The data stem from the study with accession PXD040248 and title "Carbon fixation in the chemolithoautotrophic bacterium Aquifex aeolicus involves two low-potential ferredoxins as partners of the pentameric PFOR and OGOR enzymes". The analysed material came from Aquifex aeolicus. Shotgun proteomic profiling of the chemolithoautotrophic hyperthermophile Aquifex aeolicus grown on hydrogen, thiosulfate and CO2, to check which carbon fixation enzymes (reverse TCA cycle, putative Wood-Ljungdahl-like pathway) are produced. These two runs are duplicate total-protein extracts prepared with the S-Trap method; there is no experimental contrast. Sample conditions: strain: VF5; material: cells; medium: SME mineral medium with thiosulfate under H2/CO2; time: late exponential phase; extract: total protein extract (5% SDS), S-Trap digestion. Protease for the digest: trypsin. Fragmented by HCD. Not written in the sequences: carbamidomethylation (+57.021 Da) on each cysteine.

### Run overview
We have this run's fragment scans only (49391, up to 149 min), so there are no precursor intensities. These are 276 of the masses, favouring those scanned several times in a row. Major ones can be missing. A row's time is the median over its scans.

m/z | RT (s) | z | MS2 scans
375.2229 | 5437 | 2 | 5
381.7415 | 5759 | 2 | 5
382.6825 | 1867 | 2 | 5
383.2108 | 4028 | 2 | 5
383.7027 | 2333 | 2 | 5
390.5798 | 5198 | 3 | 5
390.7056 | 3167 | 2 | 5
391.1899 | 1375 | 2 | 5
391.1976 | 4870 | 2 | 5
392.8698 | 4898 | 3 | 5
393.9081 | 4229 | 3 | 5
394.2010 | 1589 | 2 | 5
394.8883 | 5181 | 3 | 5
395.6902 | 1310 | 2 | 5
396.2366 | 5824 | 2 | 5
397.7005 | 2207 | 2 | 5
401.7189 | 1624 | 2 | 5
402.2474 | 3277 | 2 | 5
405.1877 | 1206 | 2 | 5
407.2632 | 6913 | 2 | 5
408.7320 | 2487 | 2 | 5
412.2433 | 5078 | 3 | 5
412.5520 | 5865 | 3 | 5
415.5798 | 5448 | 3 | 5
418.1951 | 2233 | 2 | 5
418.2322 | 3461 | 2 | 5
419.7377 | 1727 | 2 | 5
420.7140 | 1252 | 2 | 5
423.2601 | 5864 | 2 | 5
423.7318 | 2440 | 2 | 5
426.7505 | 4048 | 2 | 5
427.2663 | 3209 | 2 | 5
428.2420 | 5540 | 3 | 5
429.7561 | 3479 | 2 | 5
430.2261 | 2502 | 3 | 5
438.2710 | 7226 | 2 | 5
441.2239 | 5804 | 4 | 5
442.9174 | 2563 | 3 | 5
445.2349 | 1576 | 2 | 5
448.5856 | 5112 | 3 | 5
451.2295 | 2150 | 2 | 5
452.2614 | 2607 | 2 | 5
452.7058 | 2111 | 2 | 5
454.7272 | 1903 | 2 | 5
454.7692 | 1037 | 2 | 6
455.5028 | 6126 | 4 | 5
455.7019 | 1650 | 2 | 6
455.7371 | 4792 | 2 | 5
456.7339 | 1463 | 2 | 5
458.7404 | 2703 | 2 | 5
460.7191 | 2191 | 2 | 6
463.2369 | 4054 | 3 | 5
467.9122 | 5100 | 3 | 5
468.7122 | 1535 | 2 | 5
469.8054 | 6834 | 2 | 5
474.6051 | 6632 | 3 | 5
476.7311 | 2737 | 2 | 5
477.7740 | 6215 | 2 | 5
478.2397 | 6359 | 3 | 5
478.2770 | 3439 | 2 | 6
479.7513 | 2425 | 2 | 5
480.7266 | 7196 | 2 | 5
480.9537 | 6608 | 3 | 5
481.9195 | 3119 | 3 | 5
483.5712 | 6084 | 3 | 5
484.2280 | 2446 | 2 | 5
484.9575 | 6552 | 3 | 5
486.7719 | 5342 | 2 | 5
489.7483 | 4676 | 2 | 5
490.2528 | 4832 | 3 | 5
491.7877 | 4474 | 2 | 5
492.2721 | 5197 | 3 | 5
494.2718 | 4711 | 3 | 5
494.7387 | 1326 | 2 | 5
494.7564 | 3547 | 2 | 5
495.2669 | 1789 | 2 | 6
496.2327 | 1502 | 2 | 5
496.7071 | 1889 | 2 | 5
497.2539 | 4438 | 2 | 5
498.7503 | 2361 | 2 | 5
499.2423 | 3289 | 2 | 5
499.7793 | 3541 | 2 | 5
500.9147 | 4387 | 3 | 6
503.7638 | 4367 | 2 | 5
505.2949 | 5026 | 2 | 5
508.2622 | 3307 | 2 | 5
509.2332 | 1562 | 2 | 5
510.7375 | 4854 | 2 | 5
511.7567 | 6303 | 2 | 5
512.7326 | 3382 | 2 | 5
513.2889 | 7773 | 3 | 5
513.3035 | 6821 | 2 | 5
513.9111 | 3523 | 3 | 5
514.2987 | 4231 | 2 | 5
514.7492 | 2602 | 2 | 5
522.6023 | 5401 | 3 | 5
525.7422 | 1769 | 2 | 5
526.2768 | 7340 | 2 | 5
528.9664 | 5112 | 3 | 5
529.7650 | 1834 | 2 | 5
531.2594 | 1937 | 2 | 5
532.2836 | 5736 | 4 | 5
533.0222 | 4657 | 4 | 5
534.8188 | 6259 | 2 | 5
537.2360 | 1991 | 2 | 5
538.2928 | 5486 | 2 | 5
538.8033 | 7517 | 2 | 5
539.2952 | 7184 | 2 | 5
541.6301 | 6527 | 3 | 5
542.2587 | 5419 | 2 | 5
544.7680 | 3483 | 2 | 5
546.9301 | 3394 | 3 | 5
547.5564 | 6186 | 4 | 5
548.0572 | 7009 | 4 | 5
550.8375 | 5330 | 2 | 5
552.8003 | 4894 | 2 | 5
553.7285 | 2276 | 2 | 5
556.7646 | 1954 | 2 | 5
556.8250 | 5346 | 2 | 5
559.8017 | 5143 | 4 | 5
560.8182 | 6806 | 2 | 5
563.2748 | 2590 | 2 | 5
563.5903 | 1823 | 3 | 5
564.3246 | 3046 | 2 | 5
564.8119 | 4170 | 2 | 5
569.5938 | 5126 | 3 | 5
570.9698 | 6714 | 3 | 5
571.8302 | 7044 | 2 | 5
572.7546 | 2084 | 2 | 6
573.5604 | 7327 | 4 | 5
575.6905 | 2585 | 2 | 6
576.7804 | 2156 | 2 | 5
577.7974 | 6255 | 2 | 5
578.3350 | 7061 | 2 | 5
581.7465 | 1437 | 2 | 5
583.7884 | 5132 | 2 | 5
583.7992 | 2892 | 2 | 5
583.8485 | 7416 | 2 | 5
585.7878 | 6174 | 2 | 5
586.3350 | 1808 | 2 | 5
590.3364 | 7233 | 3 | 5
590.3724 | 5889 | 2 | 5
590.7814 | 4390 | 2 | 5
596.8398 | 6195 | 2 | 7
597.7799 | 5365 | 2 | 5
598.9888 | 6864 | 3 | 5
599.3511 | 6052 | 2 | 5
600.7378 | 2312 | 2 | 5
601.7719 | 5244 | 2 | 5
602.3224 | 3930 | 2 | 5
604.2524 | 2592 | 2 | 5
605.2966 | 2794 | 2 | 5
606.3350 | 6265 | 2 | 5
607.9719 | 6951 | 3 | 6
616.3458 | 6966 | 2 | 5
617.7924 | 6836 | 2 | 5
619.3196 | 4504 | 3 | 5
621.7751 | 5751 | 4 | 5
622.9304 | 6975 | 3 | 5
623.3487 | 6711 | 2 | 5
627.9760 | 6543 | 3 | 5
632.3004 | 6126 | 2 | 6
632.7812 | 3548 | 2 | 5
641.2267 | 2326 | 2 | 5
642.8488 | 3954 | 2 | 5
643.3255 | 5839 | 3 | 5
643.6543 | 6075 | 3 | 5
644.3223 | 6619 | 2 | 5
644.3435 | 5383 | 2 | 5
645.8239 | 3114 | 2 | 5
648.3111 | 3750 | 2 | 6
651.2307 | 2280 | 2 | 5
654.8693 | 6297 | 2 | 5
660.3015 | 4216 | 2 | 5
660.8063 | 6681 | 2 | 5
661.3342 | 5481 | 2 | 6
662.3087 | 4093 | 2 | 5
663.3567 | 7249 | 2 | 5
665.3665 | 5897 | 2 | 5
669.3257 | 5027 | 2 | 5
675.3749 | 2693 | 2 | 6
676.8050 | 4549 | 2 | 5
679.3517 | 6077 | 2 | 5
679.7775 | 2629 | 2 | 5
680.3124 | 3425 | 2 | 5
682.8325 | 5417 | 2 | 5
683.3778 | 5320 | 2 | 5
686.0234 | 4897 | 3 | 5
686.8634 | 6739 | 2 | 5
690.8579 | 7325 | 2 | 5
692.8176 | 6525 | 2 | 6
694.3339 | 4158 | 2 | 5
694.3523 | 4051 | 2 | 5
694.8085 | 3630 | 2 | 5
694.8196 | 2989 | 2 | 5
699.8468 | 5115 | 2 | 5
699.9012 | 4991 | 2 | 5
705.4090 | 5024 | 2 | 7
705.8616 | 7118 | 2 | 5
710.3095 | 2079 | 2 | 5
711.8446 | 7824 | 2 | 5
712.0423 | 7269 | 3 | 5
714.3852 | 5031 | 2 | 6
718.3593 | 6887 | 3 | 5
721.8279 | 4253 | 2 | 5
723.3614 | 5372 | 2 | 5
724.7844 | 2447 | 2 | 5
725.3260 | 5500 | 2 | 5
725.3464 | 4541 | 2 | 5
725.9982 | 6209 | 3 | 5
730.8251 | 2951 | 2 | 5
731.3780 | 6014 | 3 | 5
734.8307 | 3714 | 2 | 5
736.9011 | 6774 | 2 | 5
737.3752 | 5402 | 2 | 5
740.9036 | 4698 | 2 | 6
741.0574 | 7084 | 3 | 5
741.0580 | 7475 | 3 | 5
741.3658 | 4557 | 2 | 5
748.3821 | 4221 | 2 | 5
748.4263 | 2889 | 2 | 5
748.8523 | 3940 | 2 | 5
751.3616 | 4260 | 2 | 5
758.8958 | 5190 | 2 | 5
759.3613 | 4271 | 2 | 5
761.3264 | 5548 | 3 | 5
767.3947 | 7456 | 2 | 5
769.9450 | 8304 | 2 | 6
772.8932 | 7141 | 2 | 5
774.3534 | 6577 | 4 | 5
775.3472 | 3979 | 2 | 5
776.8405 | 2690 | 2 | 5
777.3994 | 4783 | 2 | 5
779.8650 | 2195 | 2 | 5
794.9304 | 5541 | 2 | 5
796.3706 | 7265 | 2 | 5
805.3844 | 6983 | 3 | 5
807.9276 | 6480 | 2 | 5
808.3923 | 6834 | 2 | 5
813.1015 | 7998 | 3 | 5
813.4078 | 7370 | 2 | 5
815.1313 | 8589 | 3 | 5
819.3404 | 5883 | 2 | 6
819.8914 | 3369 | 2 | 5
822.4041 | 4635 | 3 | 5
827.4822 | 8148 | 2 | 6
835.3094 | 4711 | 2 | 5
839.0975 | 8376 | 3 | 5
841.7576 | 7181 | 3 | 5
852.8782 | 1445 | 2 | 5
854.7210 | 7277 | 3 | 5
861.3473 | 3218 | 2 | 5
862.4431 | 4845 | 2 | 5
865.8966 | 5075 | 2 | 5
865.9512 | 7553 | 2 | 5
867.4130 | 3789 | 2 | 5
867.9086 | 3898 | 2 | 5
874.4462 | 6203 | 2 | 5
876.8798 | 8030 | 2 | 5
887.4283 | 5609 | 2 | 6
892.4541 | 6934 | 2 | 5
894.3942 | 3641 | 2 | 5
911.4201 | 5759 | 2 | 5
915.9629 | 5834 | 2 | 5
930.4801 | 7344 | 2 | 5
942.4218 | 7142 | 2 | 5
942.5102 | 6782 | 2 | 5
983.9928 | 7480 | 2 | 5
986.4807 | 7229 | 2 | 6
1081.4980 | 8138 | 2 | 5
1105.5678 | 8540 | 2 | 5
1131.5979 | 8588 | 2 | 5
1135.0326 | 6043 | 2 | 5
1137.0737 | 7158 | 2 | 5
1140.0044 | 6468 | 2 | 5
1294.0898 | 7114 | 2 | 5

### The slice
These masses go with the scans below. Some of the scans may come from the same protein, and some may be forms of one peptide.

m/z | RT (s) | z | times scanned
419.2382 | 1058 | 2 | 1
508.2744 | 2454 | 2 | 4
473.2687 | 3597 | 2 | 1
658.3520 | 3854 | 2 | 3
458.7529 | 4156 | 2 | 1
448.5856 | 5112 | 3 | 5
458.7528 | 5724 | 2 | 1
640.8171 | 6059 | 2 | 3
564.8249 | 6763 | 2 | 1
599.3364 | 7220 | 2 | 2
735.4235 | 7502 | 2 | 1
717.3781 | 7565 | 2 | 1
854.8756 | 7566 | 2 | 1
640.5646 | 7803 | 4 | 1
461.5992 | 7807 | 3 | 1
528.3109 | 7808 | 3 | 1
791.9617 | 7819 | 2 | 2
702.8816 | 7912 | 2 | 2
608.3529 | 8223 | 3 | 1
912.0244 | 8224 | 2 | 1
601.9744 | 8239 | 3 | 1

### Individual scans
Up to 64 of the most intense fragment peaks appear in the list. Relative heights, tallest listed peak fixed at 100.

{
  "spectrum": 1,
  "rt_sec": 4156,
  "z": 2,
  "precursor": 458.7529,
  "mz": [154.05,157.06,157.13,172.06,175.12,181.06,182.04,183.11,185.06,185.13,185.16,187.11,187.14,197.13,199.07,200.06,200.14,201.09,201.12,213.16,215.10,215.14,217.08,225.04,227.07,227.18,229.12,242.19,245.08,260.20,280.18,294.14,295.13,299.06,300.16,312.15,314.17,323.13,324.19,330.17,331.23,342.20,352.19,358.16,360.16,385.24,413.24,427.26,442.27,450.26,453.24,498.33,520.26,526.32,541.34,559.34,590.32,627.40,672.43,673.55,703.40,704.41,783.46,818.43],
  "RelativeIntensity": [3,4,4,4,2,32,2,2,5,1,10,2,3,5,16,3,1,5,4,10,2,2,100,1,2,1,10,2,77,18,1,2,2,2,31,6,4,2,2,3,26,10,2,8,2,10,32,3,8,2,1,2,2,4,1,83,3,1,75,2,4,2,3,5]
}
Call: DEIIDALK
Posterior probability: 0.80
Close rivals: none
From: N5-carboxyaminoimidazole ribonucleotide synthase (purK, O66608), if the peptide is right
Identified fragments: {"internal AL-CO": 157.13, "internal AL": 185.13, "internal ID-CO": 201.12, "a2": 217.08, "b2-H2O": 227.07, "internal II": 227.18, "internal ID": 229.12, "y2-H2O": 242.19, "b2": 245.08, "y2": 260.20, "y5++": 280.18, "internal IDA": 300.16, "a3": 330.17, "y3": 331.23, "internal IID": 342.20, "b3": 358.16, "internal IIDA": 413.24, "b4-H2O": 453.24, "y5-H2O": 541.34, "y5": 559.34, "y6": 672.43, "y7-H2O": 783.46}

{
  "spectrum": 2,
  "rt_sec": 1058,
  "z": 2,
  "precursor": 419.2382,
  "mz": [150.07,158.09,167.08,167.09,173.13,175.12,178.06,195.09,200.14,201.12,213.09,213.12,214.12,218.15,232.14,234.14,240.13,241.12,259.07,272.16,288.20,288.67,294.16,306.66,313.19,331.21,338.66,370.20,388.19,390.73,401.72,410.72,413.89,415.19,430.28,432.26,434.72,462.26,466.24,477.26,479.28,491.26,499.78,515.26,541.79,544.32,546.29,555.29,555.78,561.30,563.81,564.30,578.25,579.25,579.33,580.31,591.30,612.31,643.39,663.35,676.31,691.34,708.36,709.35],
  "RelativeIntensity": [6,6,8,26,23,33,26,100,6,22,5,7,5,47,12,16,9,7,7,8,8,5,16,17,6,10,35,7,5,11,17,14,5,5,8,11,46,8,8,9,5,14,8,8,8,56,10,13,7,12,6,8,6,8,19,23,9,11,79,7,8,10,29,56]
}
Call: GHVNVVGR
Posterior probability: 0.99
Close rivals: none
From: N5-carboxyaminoimidazole ribonucleotide synthase (purK, O66608)
Identified fragments: {"y1-NH3": 158.09, "a2": 167.09, "y1": 175.12, "b2": 195.09, "y2": 232.14, "b3": 294.16, "internal VNV": 313.19, "y3": 331.21, "y7++": 390.73, "y4": 430.28, "y5": 544.32, "y6": 643.39}

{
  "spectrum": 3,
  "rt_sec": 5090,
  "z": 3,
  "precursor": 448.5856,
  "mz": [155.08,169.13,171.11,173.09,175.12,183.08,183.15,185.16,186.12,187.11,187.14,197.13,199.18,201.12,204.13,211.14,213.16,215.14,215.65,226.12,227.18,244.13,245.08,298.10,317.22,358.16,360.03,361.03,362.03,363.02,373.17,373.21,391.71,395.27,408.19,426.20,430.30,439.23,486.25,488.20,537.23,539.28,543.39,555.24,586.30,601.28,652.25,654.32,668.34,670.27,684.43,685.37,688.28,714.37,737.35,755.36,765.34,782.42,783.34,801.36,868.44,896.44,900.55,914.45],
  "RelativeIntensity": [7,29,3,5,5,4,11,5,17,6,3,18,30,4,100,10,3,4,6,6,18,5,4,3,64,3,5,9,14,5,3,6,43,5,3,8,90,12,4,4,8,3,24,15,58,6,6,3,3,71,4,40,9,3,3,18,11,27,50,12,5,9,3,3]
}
Call: EADKEDLILIGK
Posterior probability: 0.99
Close rivals: none
From: UspA domain-containing protein (aq_1024, O67136)
Identified fragments: {"internal IG": 171.11, "a2": 173.09, "b2-H2O": 183.08, "y2-H2O": 186.12, "y2-NH3": 187.11, "internal LI-CO": 199.18, "y2": 204.13, "y4++": 215.65, "internal LI": 227.18, "internal DK": 244.13, "internal ED": 245.08, "b3-H2O": 298.10, "y3": 317.22, "internal EDL": 358.16, "internal DKE": 373.17, "b4-H2O": 426.20, "y4": 430.30, "internal DKED": 488.20, "y5": 543.39, "b5-H2O": 555.24, "b6-H2O": 670.27, "b6": 688.28, "b7-H2O": 783.34, "b7": 801.36, "b8-H2O": 896.44, "y8": 900.55, "b8": 914.45}

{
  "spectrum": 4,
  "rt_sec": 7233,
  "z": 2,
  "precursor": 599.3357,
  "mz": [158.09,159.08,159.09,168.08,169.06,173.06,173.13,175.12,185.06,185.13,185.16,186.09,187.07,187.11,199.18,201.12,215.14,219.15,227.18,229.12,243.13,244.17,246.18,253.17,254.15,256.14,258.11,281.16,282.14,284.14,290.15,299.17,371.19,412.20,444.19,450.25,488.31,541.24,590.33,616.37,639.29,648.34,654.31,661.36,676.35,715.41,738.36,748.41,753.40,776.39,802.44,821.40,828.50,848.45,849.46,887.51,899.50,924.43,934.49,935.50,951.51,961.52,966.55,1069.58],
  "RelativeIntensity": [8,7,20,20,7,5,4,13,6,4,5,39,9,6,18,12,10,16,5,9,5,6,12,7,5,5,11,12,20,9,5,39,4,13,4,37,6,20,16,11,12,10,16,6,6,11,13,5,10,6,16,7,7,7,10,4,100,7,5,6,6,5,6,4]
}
Call: QGIPWQEIVK
Posterior probability: 0.99
Close rivals: none
From: UspA domain-containing protein (aq_1024, O67136)
Identified fragments: {"a2": 158.09, "immonium W": 159.09, "b2-H2O": 168.08, "b2-NH3": 169.06, "b2": 186.09, "internal EI-CO": 215.14, "internal EI": 243.13, "y2": 246.18, "internal PW-CO": 256.14, "internal QE": 258.11, "b3-H2O": 281.16, "b3-NH3": 282.14, "internal PW": 284.14, "b3": 299.17, "internal QEI": 371.19, "internal PWQ": 412.20, "internal WQE": 444.19, "y7++": 450.25, "internal PWQE": 541.24, "p-H2O++": 590.33, "y5": 616.37, "internal PWQEIV": 753.40, "y6": 802.44, "b7-H2O": 821.40, "y7": 899.50}

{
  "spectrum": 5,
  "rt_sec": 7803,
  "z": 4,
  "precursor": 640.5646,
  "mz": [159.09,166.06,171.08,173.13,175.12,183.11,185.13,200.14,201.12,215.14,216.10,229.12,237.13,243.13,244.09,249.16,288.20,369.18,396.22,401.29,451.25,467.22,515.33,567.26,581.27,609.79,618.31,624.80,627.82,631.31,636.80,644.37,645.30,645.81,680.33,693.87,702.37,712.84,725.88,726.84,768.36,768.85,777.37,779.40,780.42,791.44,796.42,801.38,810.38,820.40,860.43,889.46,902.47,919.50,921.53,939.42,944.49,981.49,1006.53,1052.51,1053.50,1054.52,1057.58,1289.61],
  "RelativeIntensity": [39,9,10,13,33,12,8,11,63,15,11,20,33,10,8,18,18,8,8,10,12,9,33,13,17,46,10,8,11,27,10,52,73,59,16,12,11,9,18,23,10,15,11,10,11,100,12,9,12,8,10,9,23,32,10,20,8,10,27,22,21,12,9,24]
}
Call: VHNTGHWTLDGAYTSQFENLLR
Posterior probability: 0.99
Close rivals: none
From: N5-carboxyaminoimidazole ribonucleotide synthase (purK, O66608)
Identified fragments: {"immonium W": 159.09, "y1": 175.12, "internal LD-CO": 201.12, "internal TL": 215.14, "internal NT": 216.10, "internal LD": 229.12, "b2": 237.13, "internal EN": 244.09, "y2": 288.20, "y6++": 396.22, "y3": 401.29, "y7-H2O++": 451.25, "b8++": 467.22, "y4": 515.33, "b10++": 581.27, "b11++": 609.79, "b12-NH3++": 636.80, "y5": 644.37, "b12++": 645.30, "b13++": 726.84, "b14-H2O++": 768.36, "b14-NH3++": 768.85, "b14++": 777.37, "y6": 791.44, "y7-NH3": 902.47, "y7": 919.50, "y8": 1006.53, "y18++": 1054.52, "b12": 1289.61}

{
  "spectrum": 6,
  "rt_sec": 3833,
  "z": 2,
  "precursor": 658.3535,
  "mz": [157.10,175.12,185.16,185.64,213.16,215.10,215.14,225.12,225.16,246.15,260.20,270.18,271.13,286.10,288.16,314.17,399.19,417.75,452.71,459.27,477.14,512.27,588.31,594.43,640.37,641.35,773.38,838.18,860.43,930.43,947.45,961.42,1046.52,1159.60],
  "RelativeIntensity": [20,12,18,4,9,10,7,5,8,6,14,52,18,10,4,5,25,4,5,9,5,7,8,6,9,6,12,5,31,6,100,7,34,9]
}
Call: GVLVSSNAENVAR
Posterior probability: 0.99
Close rivals: none
From: UspA domain-containing protein (aq_1024, O67136)
Identified fragments: {"b2": 157.10, "y1": 175.12, "internal VL-CO": 185.16, "internal VL": 213.16, "y2": 246.15, "b3": 270.18, "y4": 459.27, "y5": 588.31, "y7": 773.38, "y8": 860.43, "y9-NH3": 930.43, "y9": 947.45, "y10": 1046.52, "y11": 1159.60}

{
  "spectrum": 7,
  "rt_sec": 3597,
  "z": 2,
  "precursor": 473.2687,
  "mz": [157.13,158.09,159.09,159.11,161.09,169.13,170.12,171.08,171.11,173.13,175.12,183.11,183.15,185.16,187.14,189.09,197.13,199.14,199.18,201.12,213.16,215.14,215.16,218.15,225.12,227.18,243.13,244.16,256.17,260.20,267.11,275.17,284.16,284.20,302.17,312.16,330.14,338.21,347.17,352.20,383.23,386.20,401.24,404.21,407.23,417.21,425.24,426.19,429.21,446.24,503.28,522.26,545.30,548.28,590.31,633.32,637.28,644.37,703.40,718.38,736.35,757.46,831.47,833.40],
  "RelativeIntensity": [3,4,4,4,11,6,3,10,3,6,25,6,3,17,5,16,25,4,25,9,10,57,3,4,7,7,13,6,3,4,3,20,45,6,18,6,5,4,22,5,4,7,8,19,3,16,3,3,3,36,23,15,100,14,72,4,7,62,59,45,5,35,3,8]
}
Call: EILSVEGAK
Posterior probability: 0.90
Close rivals: none
From: N5-carboxyaminoimidazole ribonucleotide synthase (purK, O66608)
Identified fragments: {"y2-NH3": 201.12, "a2": 215.14, "y2": 218.15, "b2-H2O": 225.12, "b2": 243.13, "y3": 275.17, "b3-H2O": 338.21, "y7++": 352.20, "y4-H2O": 386.20, "y4": 404.21, "b4-H2O": 425.24, "y5": 503.28, "y6": 590.31, "y7": 703.40}

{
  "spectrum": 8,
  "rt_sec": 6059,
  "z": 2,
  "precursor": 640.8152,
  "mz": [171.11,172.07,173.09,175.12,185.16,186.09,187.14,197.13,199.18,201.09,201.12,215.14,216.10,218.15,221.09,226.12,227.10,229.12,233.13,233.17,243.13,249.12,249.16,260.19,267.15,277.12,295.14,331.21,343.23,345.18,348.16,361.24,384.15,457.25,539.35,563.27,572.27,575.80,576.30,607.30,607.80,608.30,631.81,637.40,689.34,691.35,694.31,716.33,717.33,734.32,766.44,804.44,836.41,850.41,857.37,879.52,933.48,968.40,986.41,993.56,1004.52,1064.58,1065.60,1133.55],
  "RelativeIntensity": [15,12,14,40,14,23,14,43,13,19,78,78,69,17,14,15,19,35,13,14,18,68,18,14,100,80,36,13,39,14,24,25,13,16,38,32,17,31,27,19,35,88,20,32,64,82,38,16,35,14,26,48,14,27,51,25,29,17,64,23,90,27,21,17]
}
Call: FEAEISCIGVR
Posterior probability: 0.90
Close rivals: none
From: N5-carboxyaminoimidazole ribonucleotide synthase (purK, O66608)
Identified fragments: {"y1": 175.12, "a2": 249.12, "b2": 277.12, "y3": 331.21, "b3": 348.16, "b5-H2O": 572.27, "y6": 691.35, "y7": 804.44, "y8": 933.48, "y9": 1004.52}

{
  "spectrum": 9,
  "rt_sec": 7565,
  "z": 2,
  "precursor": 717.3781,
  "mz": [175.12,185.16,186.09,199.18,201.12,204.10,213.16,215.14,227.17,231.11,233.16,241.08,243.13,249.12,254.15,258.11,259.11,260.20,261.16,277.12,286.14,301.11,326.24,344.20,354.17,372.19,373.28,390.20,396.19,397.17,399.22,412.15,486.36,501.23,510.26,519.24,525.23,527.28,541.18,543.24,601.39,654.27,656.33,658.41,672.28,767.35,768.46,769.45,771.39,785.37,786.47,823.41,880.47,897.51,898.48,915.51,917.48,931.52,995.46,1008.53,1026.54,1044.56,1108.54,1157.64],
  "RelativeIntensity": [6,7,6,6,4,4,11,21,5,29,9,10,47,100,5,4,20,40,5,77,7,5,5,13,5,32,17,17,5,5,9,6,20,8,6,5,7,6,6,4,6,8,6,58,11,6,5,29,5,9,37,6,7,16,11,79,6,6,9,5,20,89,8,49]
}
Call: EFLEEQGDLILK
Posterior probability: 0.99
Close rivals: none
From: UspA domain-containing protein (aq_1024, O67136)
Identified fragments: {"internal LI-CO": 199.18, "internal LE-CO": 215.14, "internal LI": 227.17, "internal FL-CO": 233.16, "internal LE": 243.13, "a2": 249.12, "internal EQ": 258.11, "y2": 260.20, "internal FL": 261.16, "b2": 277.12, "internal GDL": 286.14, "internal QGD": 301.11, "b3-H2O": 372.19, "y3": 373.28, "b3": 390.20, "internal GDLI": 399.22, "y4": 486.36, "b4-H2O": 501.23, "b4": 519.24, "y5": 601.39, "y6": 658.41, "y7-H2O": 768.46, "y7-NH3": 769.45, "y7": 786.47, "y8-H2O": 897.51, "y8": 915.51, "y9-H2O": 1026.54, "y9": 1044.56, "y10": 1157.64}

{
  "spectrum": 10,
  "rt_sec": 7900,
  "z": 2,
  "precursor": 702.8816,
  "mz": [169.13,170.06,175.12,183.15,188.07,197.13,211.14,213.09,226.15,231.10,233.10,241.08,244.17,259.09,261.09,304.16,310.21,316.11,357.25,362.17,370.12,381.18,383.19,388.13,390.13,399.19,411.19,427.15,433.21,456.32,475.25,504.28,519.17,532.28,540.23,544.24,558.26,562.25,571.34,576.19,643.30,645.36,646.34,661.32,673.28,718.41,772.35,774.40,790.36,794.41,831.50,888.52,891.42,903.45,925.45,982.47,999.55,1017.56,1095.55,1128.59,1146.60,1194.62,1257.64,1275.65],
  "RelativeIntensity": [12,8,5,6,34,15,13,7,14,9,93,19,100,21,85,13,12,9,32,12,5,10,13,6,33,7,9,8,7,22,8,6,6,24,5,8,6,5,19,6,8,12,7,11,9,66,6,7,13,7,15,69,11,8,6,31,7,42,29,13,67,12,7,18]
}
Call: IPVIGMYVIDER
Posterior probability: 0.90
Close rivals: none
From: UspA domain-containing protein (aq_1024, O67136)
Identified fragments: {"y1": 175.12, "a2": 183.15, "b2": 211.14, "y2": 304.16, "b3": 310.21, "y4": 532.28, "y11++": 646.34, "y6": 794.41, "y7": 925.45, "y8": 982.47, "y9": 1095.55, "y10": 1194.62}

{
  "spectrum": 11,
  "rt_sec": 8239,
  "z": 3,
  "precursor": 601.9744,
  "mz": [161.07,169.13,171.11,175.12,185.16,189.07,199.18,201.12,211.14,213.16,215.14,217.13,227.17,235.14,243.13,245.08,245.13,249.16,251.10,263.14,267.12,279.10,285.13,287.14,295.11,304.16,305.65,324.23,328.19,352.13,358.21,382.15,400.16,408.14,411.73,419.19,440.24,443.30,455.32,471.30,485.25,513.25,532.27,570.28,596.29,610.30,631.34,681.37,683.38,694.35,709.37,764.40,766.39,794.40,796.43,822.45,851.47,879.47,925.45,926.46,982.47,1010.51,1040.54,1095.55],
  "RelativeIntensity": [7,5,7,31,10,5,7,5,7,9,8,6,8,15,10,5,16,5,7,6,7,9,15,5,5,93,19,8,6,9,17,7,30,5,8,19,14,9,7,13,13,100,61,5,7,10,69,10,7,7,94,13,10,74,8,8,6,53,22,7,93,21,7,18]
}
Against scan 10, this peptide measures about 399.15 Da heavier. Recurring here: that scan's y1, y2, y4, y6, y7, y8 and y9. Shifted by that mass: that scan's b2 to 610.30 (b5 here), b3 to 709.37 (b6 here).
Call: HFDIPVIGMYVIDER
Posterior probability: 0.99
Close rivals: none
From: UspA domain-containing protein (aq_1024, O67136)
Identified fragments: {"internal GM-CO": 161.07, "internal IG": 171.11, "y1": 175.12, "internal VI-CO": 185.16, "internal GM": 189.07, "internal IP": 211.14, "internal VI": 213.16, "internal YV-CO": 235.14, "internal DE": 245.08, "internal YV": 263.14, "internal MY-CO": 267.12, "b2": 285.13, "y2-NH3": 287.14, "internal MY": 295.11, "y2": 304.16, "b5++": 305.65, "internal VID": 328.19, "internal GMY": 352.13, "b3-H2O": 382.15, "b3": 400.16, "b7++": 411.73, "y3": 419.19, "b8++": 440.24, "a4": 485.25, "b4": 513.25, "y4": 532.27, "b5": 610.30, "y5": 631.34, "a6": 681.37, "b6": 709.37, "y6": 794.40, "b7": 822.45, "a8": 851.47, "b8": 879.47, "y7": 925.45, "y8": 982.47, "b9": 1010.51, "y9": 1095.55}

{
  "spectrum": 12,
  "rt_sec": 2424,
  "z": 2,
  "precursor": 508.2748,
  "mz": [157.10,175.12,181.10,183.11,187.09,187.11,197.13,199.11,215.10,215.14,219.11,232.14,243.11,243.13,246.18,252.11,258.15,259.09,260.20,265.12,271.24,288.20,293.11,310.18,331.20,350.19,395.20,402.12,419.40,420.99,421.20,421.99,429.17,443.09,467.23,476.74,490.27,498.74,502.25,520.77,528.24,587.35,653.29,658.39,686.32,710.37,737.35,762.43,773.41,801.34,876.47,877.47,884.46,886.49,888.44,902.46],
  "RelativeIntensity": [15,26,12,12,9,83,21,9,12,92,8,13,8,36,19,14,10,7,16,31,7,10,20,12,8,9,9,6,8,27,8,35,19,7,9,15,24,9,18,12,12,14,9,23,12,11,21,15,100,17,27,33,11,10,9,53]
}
Call: LEDANQVVK
Posterior probability: 0.99
Close rivals: none
From: N5-carboxyaminoimidazole ribonucleotide synthase (purK, O66608)
Identified fragments: {"a2": 215.14, "b2": 243.13, "y2": 246.18, "internal DANQ": 429.17, "y5": 587.35, "b6-H2O": 653.29, "y6": 658.39, "y7": 773.41, "y8": 902.46}

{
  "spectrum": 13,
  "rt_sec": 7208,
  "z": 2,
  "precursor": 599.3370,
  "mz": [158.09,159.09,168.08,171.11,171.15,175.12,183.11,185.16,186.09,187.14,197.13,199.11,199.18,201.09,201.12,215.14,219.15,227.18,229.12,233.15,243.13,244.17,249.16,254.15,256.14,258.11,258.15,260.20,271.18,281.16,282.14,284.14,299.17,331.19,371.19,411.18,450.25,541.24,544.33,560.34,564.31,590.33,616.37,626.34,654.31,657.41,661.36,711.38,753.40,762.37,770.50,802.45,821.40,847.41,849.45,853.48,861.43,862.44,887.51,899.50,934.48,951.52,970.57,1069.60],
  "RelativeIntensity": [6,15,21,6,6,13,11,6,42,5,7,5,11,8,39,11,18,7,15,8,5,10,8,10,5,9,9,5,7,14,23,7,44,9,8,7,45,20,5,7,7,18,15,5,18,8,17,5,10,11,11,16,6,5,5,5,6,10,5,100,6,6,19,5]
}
Same precursor as scan 4 and at about the same time. Recurring here: scan 4's b2, b3, y5, y6, y7 and y7++.
Call: QGIPWQEIVK
Posterior probability: 0.98
Close rivals: none
From: UspA domain-containing protein (aq_1024, O67136)
Identified fragments: {"a2": 158.09, "immonium W": 159.09, "b2-H2O": 168.08, "internal GI": 171.11, "b2": 186.09, "internal EI-CO": 215.14, "internal EI": 243.13, "internal PW-CO": 256.14, "internal QE": 258.11, "a3": 271.18, "b3-H2O": 281.16, "b3-NH3": 282.14, "internal PW": 284.14, "b3": 299.17, "y7++": 450.25, "internal PWQE": 541.24, "p-H2O++": 590.33, "y5": 616.37, "y6": 802.45, "b7-H2O": 821.40, "y7": 899.50, "b8-H2O": 934.48, "y9": 1069.60}

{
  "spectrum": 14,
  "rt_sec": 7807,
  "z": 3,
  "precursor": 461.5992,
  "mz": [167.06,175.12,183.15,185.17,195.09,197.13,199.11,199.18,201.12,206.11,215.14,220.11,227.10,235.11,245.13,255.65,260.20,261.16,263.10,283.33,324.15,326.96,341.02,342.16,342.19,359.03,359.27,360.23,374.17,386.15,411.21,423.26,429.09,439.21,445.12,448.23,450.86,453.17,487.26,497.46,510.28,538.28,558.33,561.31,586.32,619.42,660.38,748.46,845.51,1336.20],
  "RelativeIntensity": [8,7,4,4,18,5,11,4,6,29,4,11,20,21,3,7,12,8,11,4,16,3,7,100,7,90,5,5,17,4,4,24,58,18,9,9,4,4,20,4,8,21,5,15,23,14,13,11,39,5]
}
Call: HGFPVPEFLVIK
Posterior probability: 0.99
Close rivals: none
From: N5-carboxyaminoimidazole ribonucleotide synthase (purK, O66608)
Identified fragments: {"b2": 195.09, "b4++": 220.11, "y2": 260.20, "b3-H2O": 324.15, "b3": 342.16, "y3": 359.27, "internal FLV": 360.23, "internal PEF": 374.17, "a4": 411.21, "y7++": 423.26, "b4": 439.21, "internal PEFL": 487.26, "a5": 510.28, "b5": 538.28, "internal PEFLV": 586.32, "y5": 619.42, "y6": 748.46, "y7": 845.51}

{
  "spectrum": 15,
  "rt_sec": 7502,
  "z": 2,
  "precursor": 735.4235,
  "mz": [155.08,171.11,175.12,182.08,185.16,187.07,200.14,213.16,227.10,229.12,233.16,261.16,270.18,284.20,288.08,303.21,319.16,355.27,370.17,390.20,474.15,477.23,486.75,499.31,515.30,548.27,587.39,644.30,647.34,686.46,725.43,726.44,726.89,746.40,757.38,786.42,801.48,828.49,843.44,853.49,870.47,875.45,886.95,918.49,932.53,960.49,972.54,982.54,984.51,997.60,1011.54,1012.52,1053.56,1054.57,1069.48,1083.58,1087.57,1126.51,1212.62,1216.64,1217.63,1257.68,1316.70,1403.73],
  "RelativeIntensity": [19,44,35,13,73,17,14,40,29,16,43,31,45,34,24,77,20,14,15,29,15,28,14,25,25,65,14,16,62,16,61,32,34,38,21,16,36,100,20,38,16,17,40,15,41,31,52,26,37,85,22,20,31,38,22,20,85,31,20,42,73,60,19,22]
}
Call: IVGIDGSPASLIATR
Posterior probability: 0.75
Close rivals: none
From: UspA domain-containing protein (aq_1024, O67136), if the peptide is right
Identified fragments: {"y1": 175.12, "a2": 185.16, "b2": 213.16, "b3": 270.18, "y8": 828.49, "y10": 972.54, "y11": 1087.57, "y13": 1257.68}

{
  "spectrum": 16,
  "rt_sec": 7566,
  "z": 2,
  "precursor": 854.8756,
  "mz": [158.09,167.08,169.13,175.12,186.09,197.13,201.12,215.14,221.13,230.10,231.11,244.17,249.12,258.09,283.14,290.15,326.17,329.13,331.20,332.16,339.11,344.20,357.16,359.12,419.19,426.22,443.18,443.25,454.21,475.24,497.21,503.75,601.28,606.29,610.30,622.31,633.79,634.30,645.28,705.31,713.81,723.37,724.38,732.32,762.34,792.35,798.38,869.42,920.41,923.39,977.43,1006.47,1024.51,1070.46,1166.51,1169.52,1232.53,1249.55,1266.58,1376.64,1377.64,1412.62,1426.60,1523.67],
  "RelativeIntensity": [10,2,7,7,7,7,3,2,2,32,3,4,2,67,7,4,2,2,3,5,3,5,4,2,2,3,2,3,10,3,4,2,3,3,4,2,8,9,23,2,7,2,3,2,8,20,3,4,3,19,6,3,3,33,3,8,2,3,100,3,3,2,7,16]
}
Call: NAPCPVFMFPEEDR
Posterior probability: 0.99
Close rivals: none
From: UspA domain-containing protein (aq_1024, O67136)
Identified fragments: {"a2": 158.09, "internal PV-CO": 169.13, "y1": 175.12, "b2": 186.09, "internal PV": 197.13, "internal PC-CO": 230.10, "internal PC": 258.09, "b3": 283.14, "y2": 290.15, "internal APC": 329.13, "internal PVF": 344.20, "internal CPV": 357.16, "y3": 419.19, "b4": 443.18, "internal PCPV": 454.21, "internal PVFM": 475.24, "internal PCPVF": 601.28, "internal PVFMF": 622.31, "y10++": 633.79, "y10++ M+1": 634.30, "y5": 645.28, "y11++": 713.81, "internal PCPVFM": 732.32, "y12++": 762.34, "y6": 792.35, "y7": 923.39, "y8": 1070.46, "y10-NH3": 1249.55, "y10": 1266.58, "y11": 1426.60, "y12": 1523.67}

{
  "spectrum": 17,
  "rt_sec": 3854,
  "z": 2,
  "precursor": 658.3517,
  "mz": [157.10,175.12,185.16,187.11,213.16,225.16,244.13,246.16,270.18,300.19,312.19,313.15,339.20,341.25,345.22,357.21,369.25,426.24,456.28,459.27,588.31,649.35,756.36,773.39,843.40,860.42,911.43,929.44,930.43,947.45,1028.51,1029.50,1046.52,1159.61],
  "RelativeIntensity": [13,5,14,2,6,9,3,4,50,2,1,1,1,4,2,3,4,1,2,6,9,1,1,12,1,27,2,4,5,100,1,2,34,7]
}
Same precursor as scan 6 and at about the same time. Recurring here: scan 6's y2, y4, y5, y7, y8, y9, y10 and y11.
Call: GVLVSSNAENVAR
Posterior probability: 0.99
Close rivals: none
From: UspA domain-containing protein (aq_1024, O67136)
Identified fragments: {"b2": 157.10, "y1": 175.12, "internal VL-CO": 185.16, "internal VS": 187.11, "internal VL": 213.16, "y2": 246.16, "b3": 270.18, "internal LVS": 300.19, "a4": 341.25, "y3": 345.22, "b4": 369.25, "b5": 456.28, "y4": 459.27, "y5": 588.31, "p-H2O++": 649.35, "y7-NH3": 756.36, "y7": 773.39, "y8-NH3": 843.40, "y8": 860.42, "y9-H2O": 929.44, "y9-NH3": 930.43, "y9": 947.45, "y10-H2O": 1028.51, "y10-NH3": 1029.50, "y10": 1046.52, "y11": 1159.61}

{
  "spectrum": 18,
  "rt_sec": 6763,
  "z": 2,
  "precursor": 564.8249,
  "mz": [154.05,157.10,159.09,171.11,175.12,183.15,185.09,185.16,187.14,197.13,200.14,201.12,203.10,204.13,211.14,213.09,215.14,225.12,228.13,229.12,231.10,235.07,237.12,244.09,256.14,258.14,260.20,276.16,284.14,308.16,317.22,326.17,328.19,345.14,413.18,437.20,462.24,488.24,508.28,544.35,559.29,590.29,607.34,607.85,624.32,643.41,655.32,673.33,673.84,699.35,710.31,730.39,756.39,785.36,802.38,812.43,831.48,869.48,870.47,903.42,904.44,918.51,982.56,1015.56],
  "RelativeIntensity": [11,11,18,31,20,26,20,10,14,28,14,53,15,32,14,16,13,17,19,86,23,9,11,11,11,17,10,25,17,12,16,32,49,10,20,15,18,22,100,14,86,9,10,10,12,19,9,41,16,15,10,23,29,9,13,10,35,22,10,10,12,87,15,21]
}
Call: LPSGMVNILGK
Posterior probability: 0.99
Close rivals: none
From: N5-carboxyaminoimidazole ribonucleotide synthase (purK, O66608)
Identified fragments: {"a2": 183.15, "y2": 204.13, "b2": 211.14, "y3": 317.22, "y10++": 508.28, "y5": 544.35, "y6": 643.41, "b7": 699.35, "b8": 812.43, "y8": 831.48, "y9": 918.51, "y10": 1015.56}

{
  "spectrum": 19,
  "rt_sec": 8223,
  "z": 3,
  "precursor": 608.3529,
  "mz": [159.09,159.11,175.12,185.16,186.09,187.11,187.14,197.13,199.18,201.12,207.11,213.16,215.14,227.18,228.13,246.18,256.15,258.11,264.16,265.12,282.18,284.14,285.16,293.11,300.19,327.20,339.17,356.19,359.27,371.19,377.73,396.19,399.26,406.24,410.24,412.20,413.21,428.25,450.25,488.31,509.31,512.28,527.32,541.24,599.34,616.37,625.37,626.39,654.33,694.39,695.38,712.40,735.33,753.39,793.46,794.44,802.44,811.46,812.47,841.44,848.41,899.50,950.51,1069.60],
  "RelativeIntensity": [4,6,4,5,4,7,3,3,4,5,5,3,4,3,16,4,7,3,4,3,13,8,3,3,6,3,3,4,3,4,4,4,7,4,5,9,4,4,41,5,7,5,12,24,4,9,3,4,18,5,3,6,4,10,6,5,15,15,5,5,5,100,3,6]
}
Relative to scan 13, this peptide measures about 625.38 Da heavier. The peaks in common include scan 13's y5, y6, y7, y7++ and y9.
Call: VSIVQVQGIPWQEIVK
Posterior probability: 0.99
Close rivals: none
From: UspA domain-containing protein (aq_1024, O67136)
Identified fragments: {"immonium W": 159.09, "a2": 159.11, "internal IV-CO": 185.16, "internal QG": 186.09, "b2": 187.11, "internal SI": 201.12, "internal IV": 213.16, "internal VQ": 228.13, "y2": 246.18, "internal PW-CO": 256.15, "internal QE": 258.11, "b3-H2O": 282.18, "internal PW": 284.14, "internal VQG": 285.16, "b3": 300.19, "internal VQV": 327.20, "internal QVQ": 356.19, "y3": 359.27, "internal QEI": 371.19, "b4": 399.26, "internal PWQ": 412.20, "internal SIVQ": 428.25, "y7++": 450.25, "y4": 488.31, "b5-H2O": 509.31, "b5": 527.32, "internal PWQE": 541.24, "y10++": 599.34, "y5": 616.37, "internal PWQEI": 654.33, "internal PWQEIV": 753.39, "b8-H2O": 793.46, "b8-NH3": 794.44, "y6": 802.44, "y7": 899.50, "y9": 1069.60}

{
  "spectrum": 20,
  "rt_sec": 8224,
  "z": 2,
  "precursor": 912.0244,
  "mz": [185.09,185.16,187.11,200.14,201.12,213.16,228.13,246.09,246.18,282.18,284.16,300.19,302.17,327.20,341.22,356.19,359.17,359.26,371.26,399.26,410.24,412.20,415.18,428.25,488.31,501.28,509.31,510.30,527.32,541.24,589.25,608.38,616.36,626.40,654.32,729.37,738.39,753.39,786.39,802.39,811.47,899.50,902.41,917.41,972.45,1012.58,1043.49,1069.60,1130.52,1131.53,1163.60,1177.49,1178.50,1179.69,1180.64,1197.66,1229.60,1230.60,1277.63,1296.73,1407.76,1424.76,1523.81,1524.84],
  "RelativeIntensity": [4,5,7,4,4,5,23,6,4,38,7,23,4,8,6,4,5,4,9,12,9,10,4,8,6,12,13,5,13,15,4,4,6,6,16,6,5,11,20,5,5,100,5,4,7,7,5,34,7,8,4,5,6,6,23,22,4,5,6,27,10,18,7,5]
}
Same neutral mass as scan 19, at another charge and at about the same time. Recurring here: scan 19's b4, b5, y2, y3, y4, y5, y7 and y9.
Call: VSIVQVQGIPWQEIVK
Posterior probability: 0.99
Close rivals: none
From: UspA domain-containing protein (aq_1024, O67136)
Identified fragments: {"internal IV-CO": 185.16, "b2": 187.11, "internal VQ-CO": 200.14, "internal SI": 201.12, "internal IV": 213.16, "internal VQ": 228.13, "y2": 246.18, "b3-H2O": 282.18, "b3": 300.19, "internal VQV": 327.20, "internal IVQ": 341.22, "internal QVQ": 356.19, "y3": 359.26, "a4": 371.26, "b4": 399.26, "internal PWQ": 412.20, "internal SIVQ": 428.25, "y4": 488.31, "b5-H2O": 509.31, "b5": 527.32, "internal PWQE": 541.24, "b6-H2O": 608.38, "y5": 616.36, "internal PWQEI": 654.32, "internal PWQEIV": 753.39, "b8": 811.47, "y7": 899.50, "y8": 1012.58, "y9": 1069.60, "y10-NH3": 1180.64, "y10": 1197.66, "y11": 1296.73, "y12-NH3": 1407.76}

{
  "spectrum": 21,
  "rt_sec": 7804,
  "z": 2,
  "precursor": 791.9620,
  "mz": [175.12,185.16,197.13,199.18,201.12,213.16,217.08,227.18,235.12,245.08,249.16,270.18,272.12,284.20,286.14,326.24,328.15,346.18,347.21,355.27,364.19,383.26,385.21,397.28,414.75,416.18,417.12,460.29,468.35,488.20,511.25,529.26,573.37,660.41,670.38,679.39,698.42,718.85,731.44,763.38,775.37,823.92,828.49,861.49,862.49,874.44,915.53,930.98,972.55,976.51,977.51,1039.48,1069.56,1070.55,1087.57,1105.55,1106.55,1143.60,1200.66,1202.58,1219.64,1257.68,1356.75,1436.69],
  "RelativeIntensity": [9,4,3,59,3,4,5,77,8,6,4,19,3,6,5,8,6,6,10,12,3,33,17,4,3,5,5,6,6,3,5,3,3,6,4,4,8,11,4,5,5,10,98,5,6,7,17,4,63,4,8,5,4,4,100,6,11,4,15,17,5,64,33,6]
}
Call: IIVGIDGSPASLIATR
Posterior probability: 0.99
Close rivals: none
From: UspA domain-containing protein (aq_1024, O67136)
Identified fragments: {"y1": 175.12, "internal IV-CO": 185.16, "a2": 199.18, "internal SL": 201.12, "internal IV": 213.16, "b2": 227.18, "internal IVG": 270.18, "internal GID": 286.14, "b3": 326.24, "y3": 347.21, "a4": 355.27, "b4": 383.26, "internal VGID": 385.21, "y8++": 414.75, "y4": 460.29, "y5": 573.37, "y6": 660.41, "y7": 731.44, "y8": 828.49, "y9": 915.53, "y10": 972.55, "y11-H2O": 1069.56, "y11-NH3": 1070.55, "y11": 1087.57, "y12": 1200.66, "y13": 1257.68, "y14": 1356.75}

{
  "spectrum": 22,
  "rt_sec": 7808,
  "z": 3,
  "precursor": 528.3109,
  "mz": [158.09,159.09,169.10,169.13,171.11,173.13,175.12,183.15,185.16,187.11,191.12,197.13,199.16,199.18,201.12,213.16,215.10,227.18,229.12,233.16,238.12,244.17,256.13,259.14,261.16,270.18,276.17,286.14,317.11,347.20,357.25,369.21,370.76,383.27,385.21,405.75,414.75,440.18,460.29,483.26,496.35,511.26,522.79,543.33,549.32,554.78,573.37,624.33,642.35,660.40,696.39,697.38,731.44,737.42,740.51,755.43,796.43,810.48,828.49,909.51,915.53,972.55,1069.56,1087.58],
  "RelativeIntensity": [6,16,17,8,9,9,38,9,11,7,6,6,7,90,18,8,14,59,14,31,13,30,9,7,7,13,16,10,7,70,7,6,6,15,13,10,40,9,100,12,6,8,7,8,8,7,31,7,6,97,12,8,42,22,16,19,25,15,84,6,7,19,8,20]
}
The same neutral mass as scan 21, in a different charge state and at about the same time. The peaks in common include that scan's y5, y6, y7, y8, y8++, y9, y10 and y11.
Call: IIVGIDGSPASLIATR
Posterior probability: 0.99
Close rivals: none
From: UspA domain-containing protein (aq_1024, O67136)
Identified fragments: {"y1-NH3": 158.09, "internal PA": 169.10, "internal GI": 171.11, "internal SL-CO": 173.13, "y1": 175.12, "internal IV-CO": 185.16, "a2": 199.18, "internal SL": 201.12, "internal IV": 213.16, "b2": 227.18, "internal ID": 229.12, "internal SPA-H2O": 238.12, "internal SPA": 256.13, "y2-NH3": 259.14, "internal IVG": 270.18, "y2": 276.17, "internal GID": 286.14, "y3": 347.20, "internal PASL": 369.21, "b4": 383.27, "internal VGID": 385.21, "y8-H2O++": 405.75, "y8++": 414.75, "y4": 460.29, "b5": 496.35, "y5": 573.37, "y6": 660.40, "y7": 731.44, "b8-H2O": 737.42, "b8": 755.43, "y8-H2O": 810.48, "y8": 828.49, "y9": 915.53, "y10": 972.55, "y11-H2O": 1069.56, "y11": 1087.58}

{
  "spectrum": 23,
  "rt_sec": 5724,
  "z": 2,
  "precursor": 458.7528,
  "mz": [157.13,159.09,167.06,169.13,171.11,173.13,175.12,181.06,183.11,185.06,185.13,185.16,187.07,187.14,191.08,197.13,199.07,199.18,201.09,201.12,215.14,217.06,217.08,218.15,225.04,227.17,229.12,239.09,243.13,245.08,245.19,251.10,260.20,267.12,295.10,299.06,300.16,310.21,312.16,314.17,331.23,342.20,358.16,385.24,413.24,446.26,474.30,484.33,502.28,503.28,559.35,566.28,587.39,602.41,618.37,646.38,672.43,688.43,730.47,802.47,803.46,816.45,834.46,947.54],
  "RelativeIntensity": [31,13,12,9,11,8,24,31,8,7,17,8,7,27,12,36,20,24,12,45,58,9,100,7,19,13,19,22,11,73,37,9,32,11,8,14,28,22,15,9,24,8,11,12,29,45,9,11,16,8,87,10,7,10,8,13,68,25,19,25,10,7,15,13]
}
Call: DEIIDALK
Posterior probability: 0.98
Close rivals: none
From: N5-carboxyaminoimidazole ribonucleotide synthase (purK, O66608)
Identified fragments: {"a2": 217.08, "b2": 245.08, "y2": 260.20, "internal IDA": 300.16, "y3": 331.23, "internal IID": 342.20, "b3": 358.16, "internal IIDA": 413.24, "y4": 446.26, "y5": 559.35, "y6": 672.43}

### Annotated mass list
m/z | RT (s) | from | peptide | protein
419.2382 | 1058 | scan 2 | GHVNVVGR | purK
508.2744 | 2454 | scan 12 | LEDANQVVK | purK
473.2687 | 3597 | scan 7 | EILSVEGAK | purK
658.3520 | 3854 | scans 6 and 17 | GVLVSSNAENVAR | UspA domain-containing protein (O67136)
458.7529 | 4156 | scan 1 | DEIIDALK (uncertain) | purK, if the peptide is right
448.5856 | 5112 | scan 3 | EADKEDLILIGK | UspA domain-containing protein (O67136)
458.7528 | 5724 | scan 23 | DEIIDALK | purK
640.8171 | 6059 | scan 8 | FEAEISCIGVR | purK
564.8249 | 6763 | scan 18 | LPSGMVNILGK | purK
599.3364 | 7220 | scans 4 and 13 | QGIPWQEIVK | UspA domain-containing protein (O67136)
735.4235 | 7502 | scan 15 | IVGIDGSPASLIATR (uncertain) | UspA domain-containing protein (O67136), if the peptide is right
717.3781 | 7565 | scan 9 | EFLEEQGDLILK | UspA domain-containing protein (O67136)
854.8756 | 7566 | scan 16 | NAPCPVFMFPEEDR | UspA domain-containing protein (O67136)
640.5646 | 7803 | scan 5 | VHNTGHWTLDGAYTSQFENLLR | purK
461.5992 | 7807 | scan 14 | HGFPVPEFLVIK | purK
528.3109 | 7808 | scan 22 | IIVGIDGSPASLIATR | UspA domain-containing protein (O67136)
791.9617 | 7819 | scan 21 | IIVGIDGSPASLIATR | UspA domain-containing protein (O67136)
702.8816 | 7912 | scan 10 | IPVIGMYVIDER | UspA domain-containing protein (O67136)
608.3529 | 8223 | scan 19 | VSIVQVQGIPWQEIVK | UspA domain-containing protein (O67136)
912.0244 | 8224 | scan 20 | VSIVQVQGIPWQEIVK | UspA domain-containing protein (O67136)
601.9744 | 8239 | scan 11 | HFDIPVIGMYVIDER | UspA domain-containing protein (O67136)

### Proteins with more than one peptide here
- Scans 2, 5, 7, 8, 12, 14, 18 and 23: 8 peptides of N5-carboxyaminoimidazole ribonucleotide synthase (purK, O66608). These scans cover residues 103-114, 116-123, 149-157, 173-183, 255-276, 290-300, 309-317 and 332-339 of its 365 residues. Scan 1 may belong here too.
- Scans 3, 4, 6, 9, 10, 11, 13, 16, 17, 19, 20, 21 and 22: 9 peptides of UspA domain-containing protein (aq_1024, O67136). These scans cover residues 6-21, 29-43, 71-82, 95-122 and 130-156 of its 281 residues. Scan 15 may belong here too.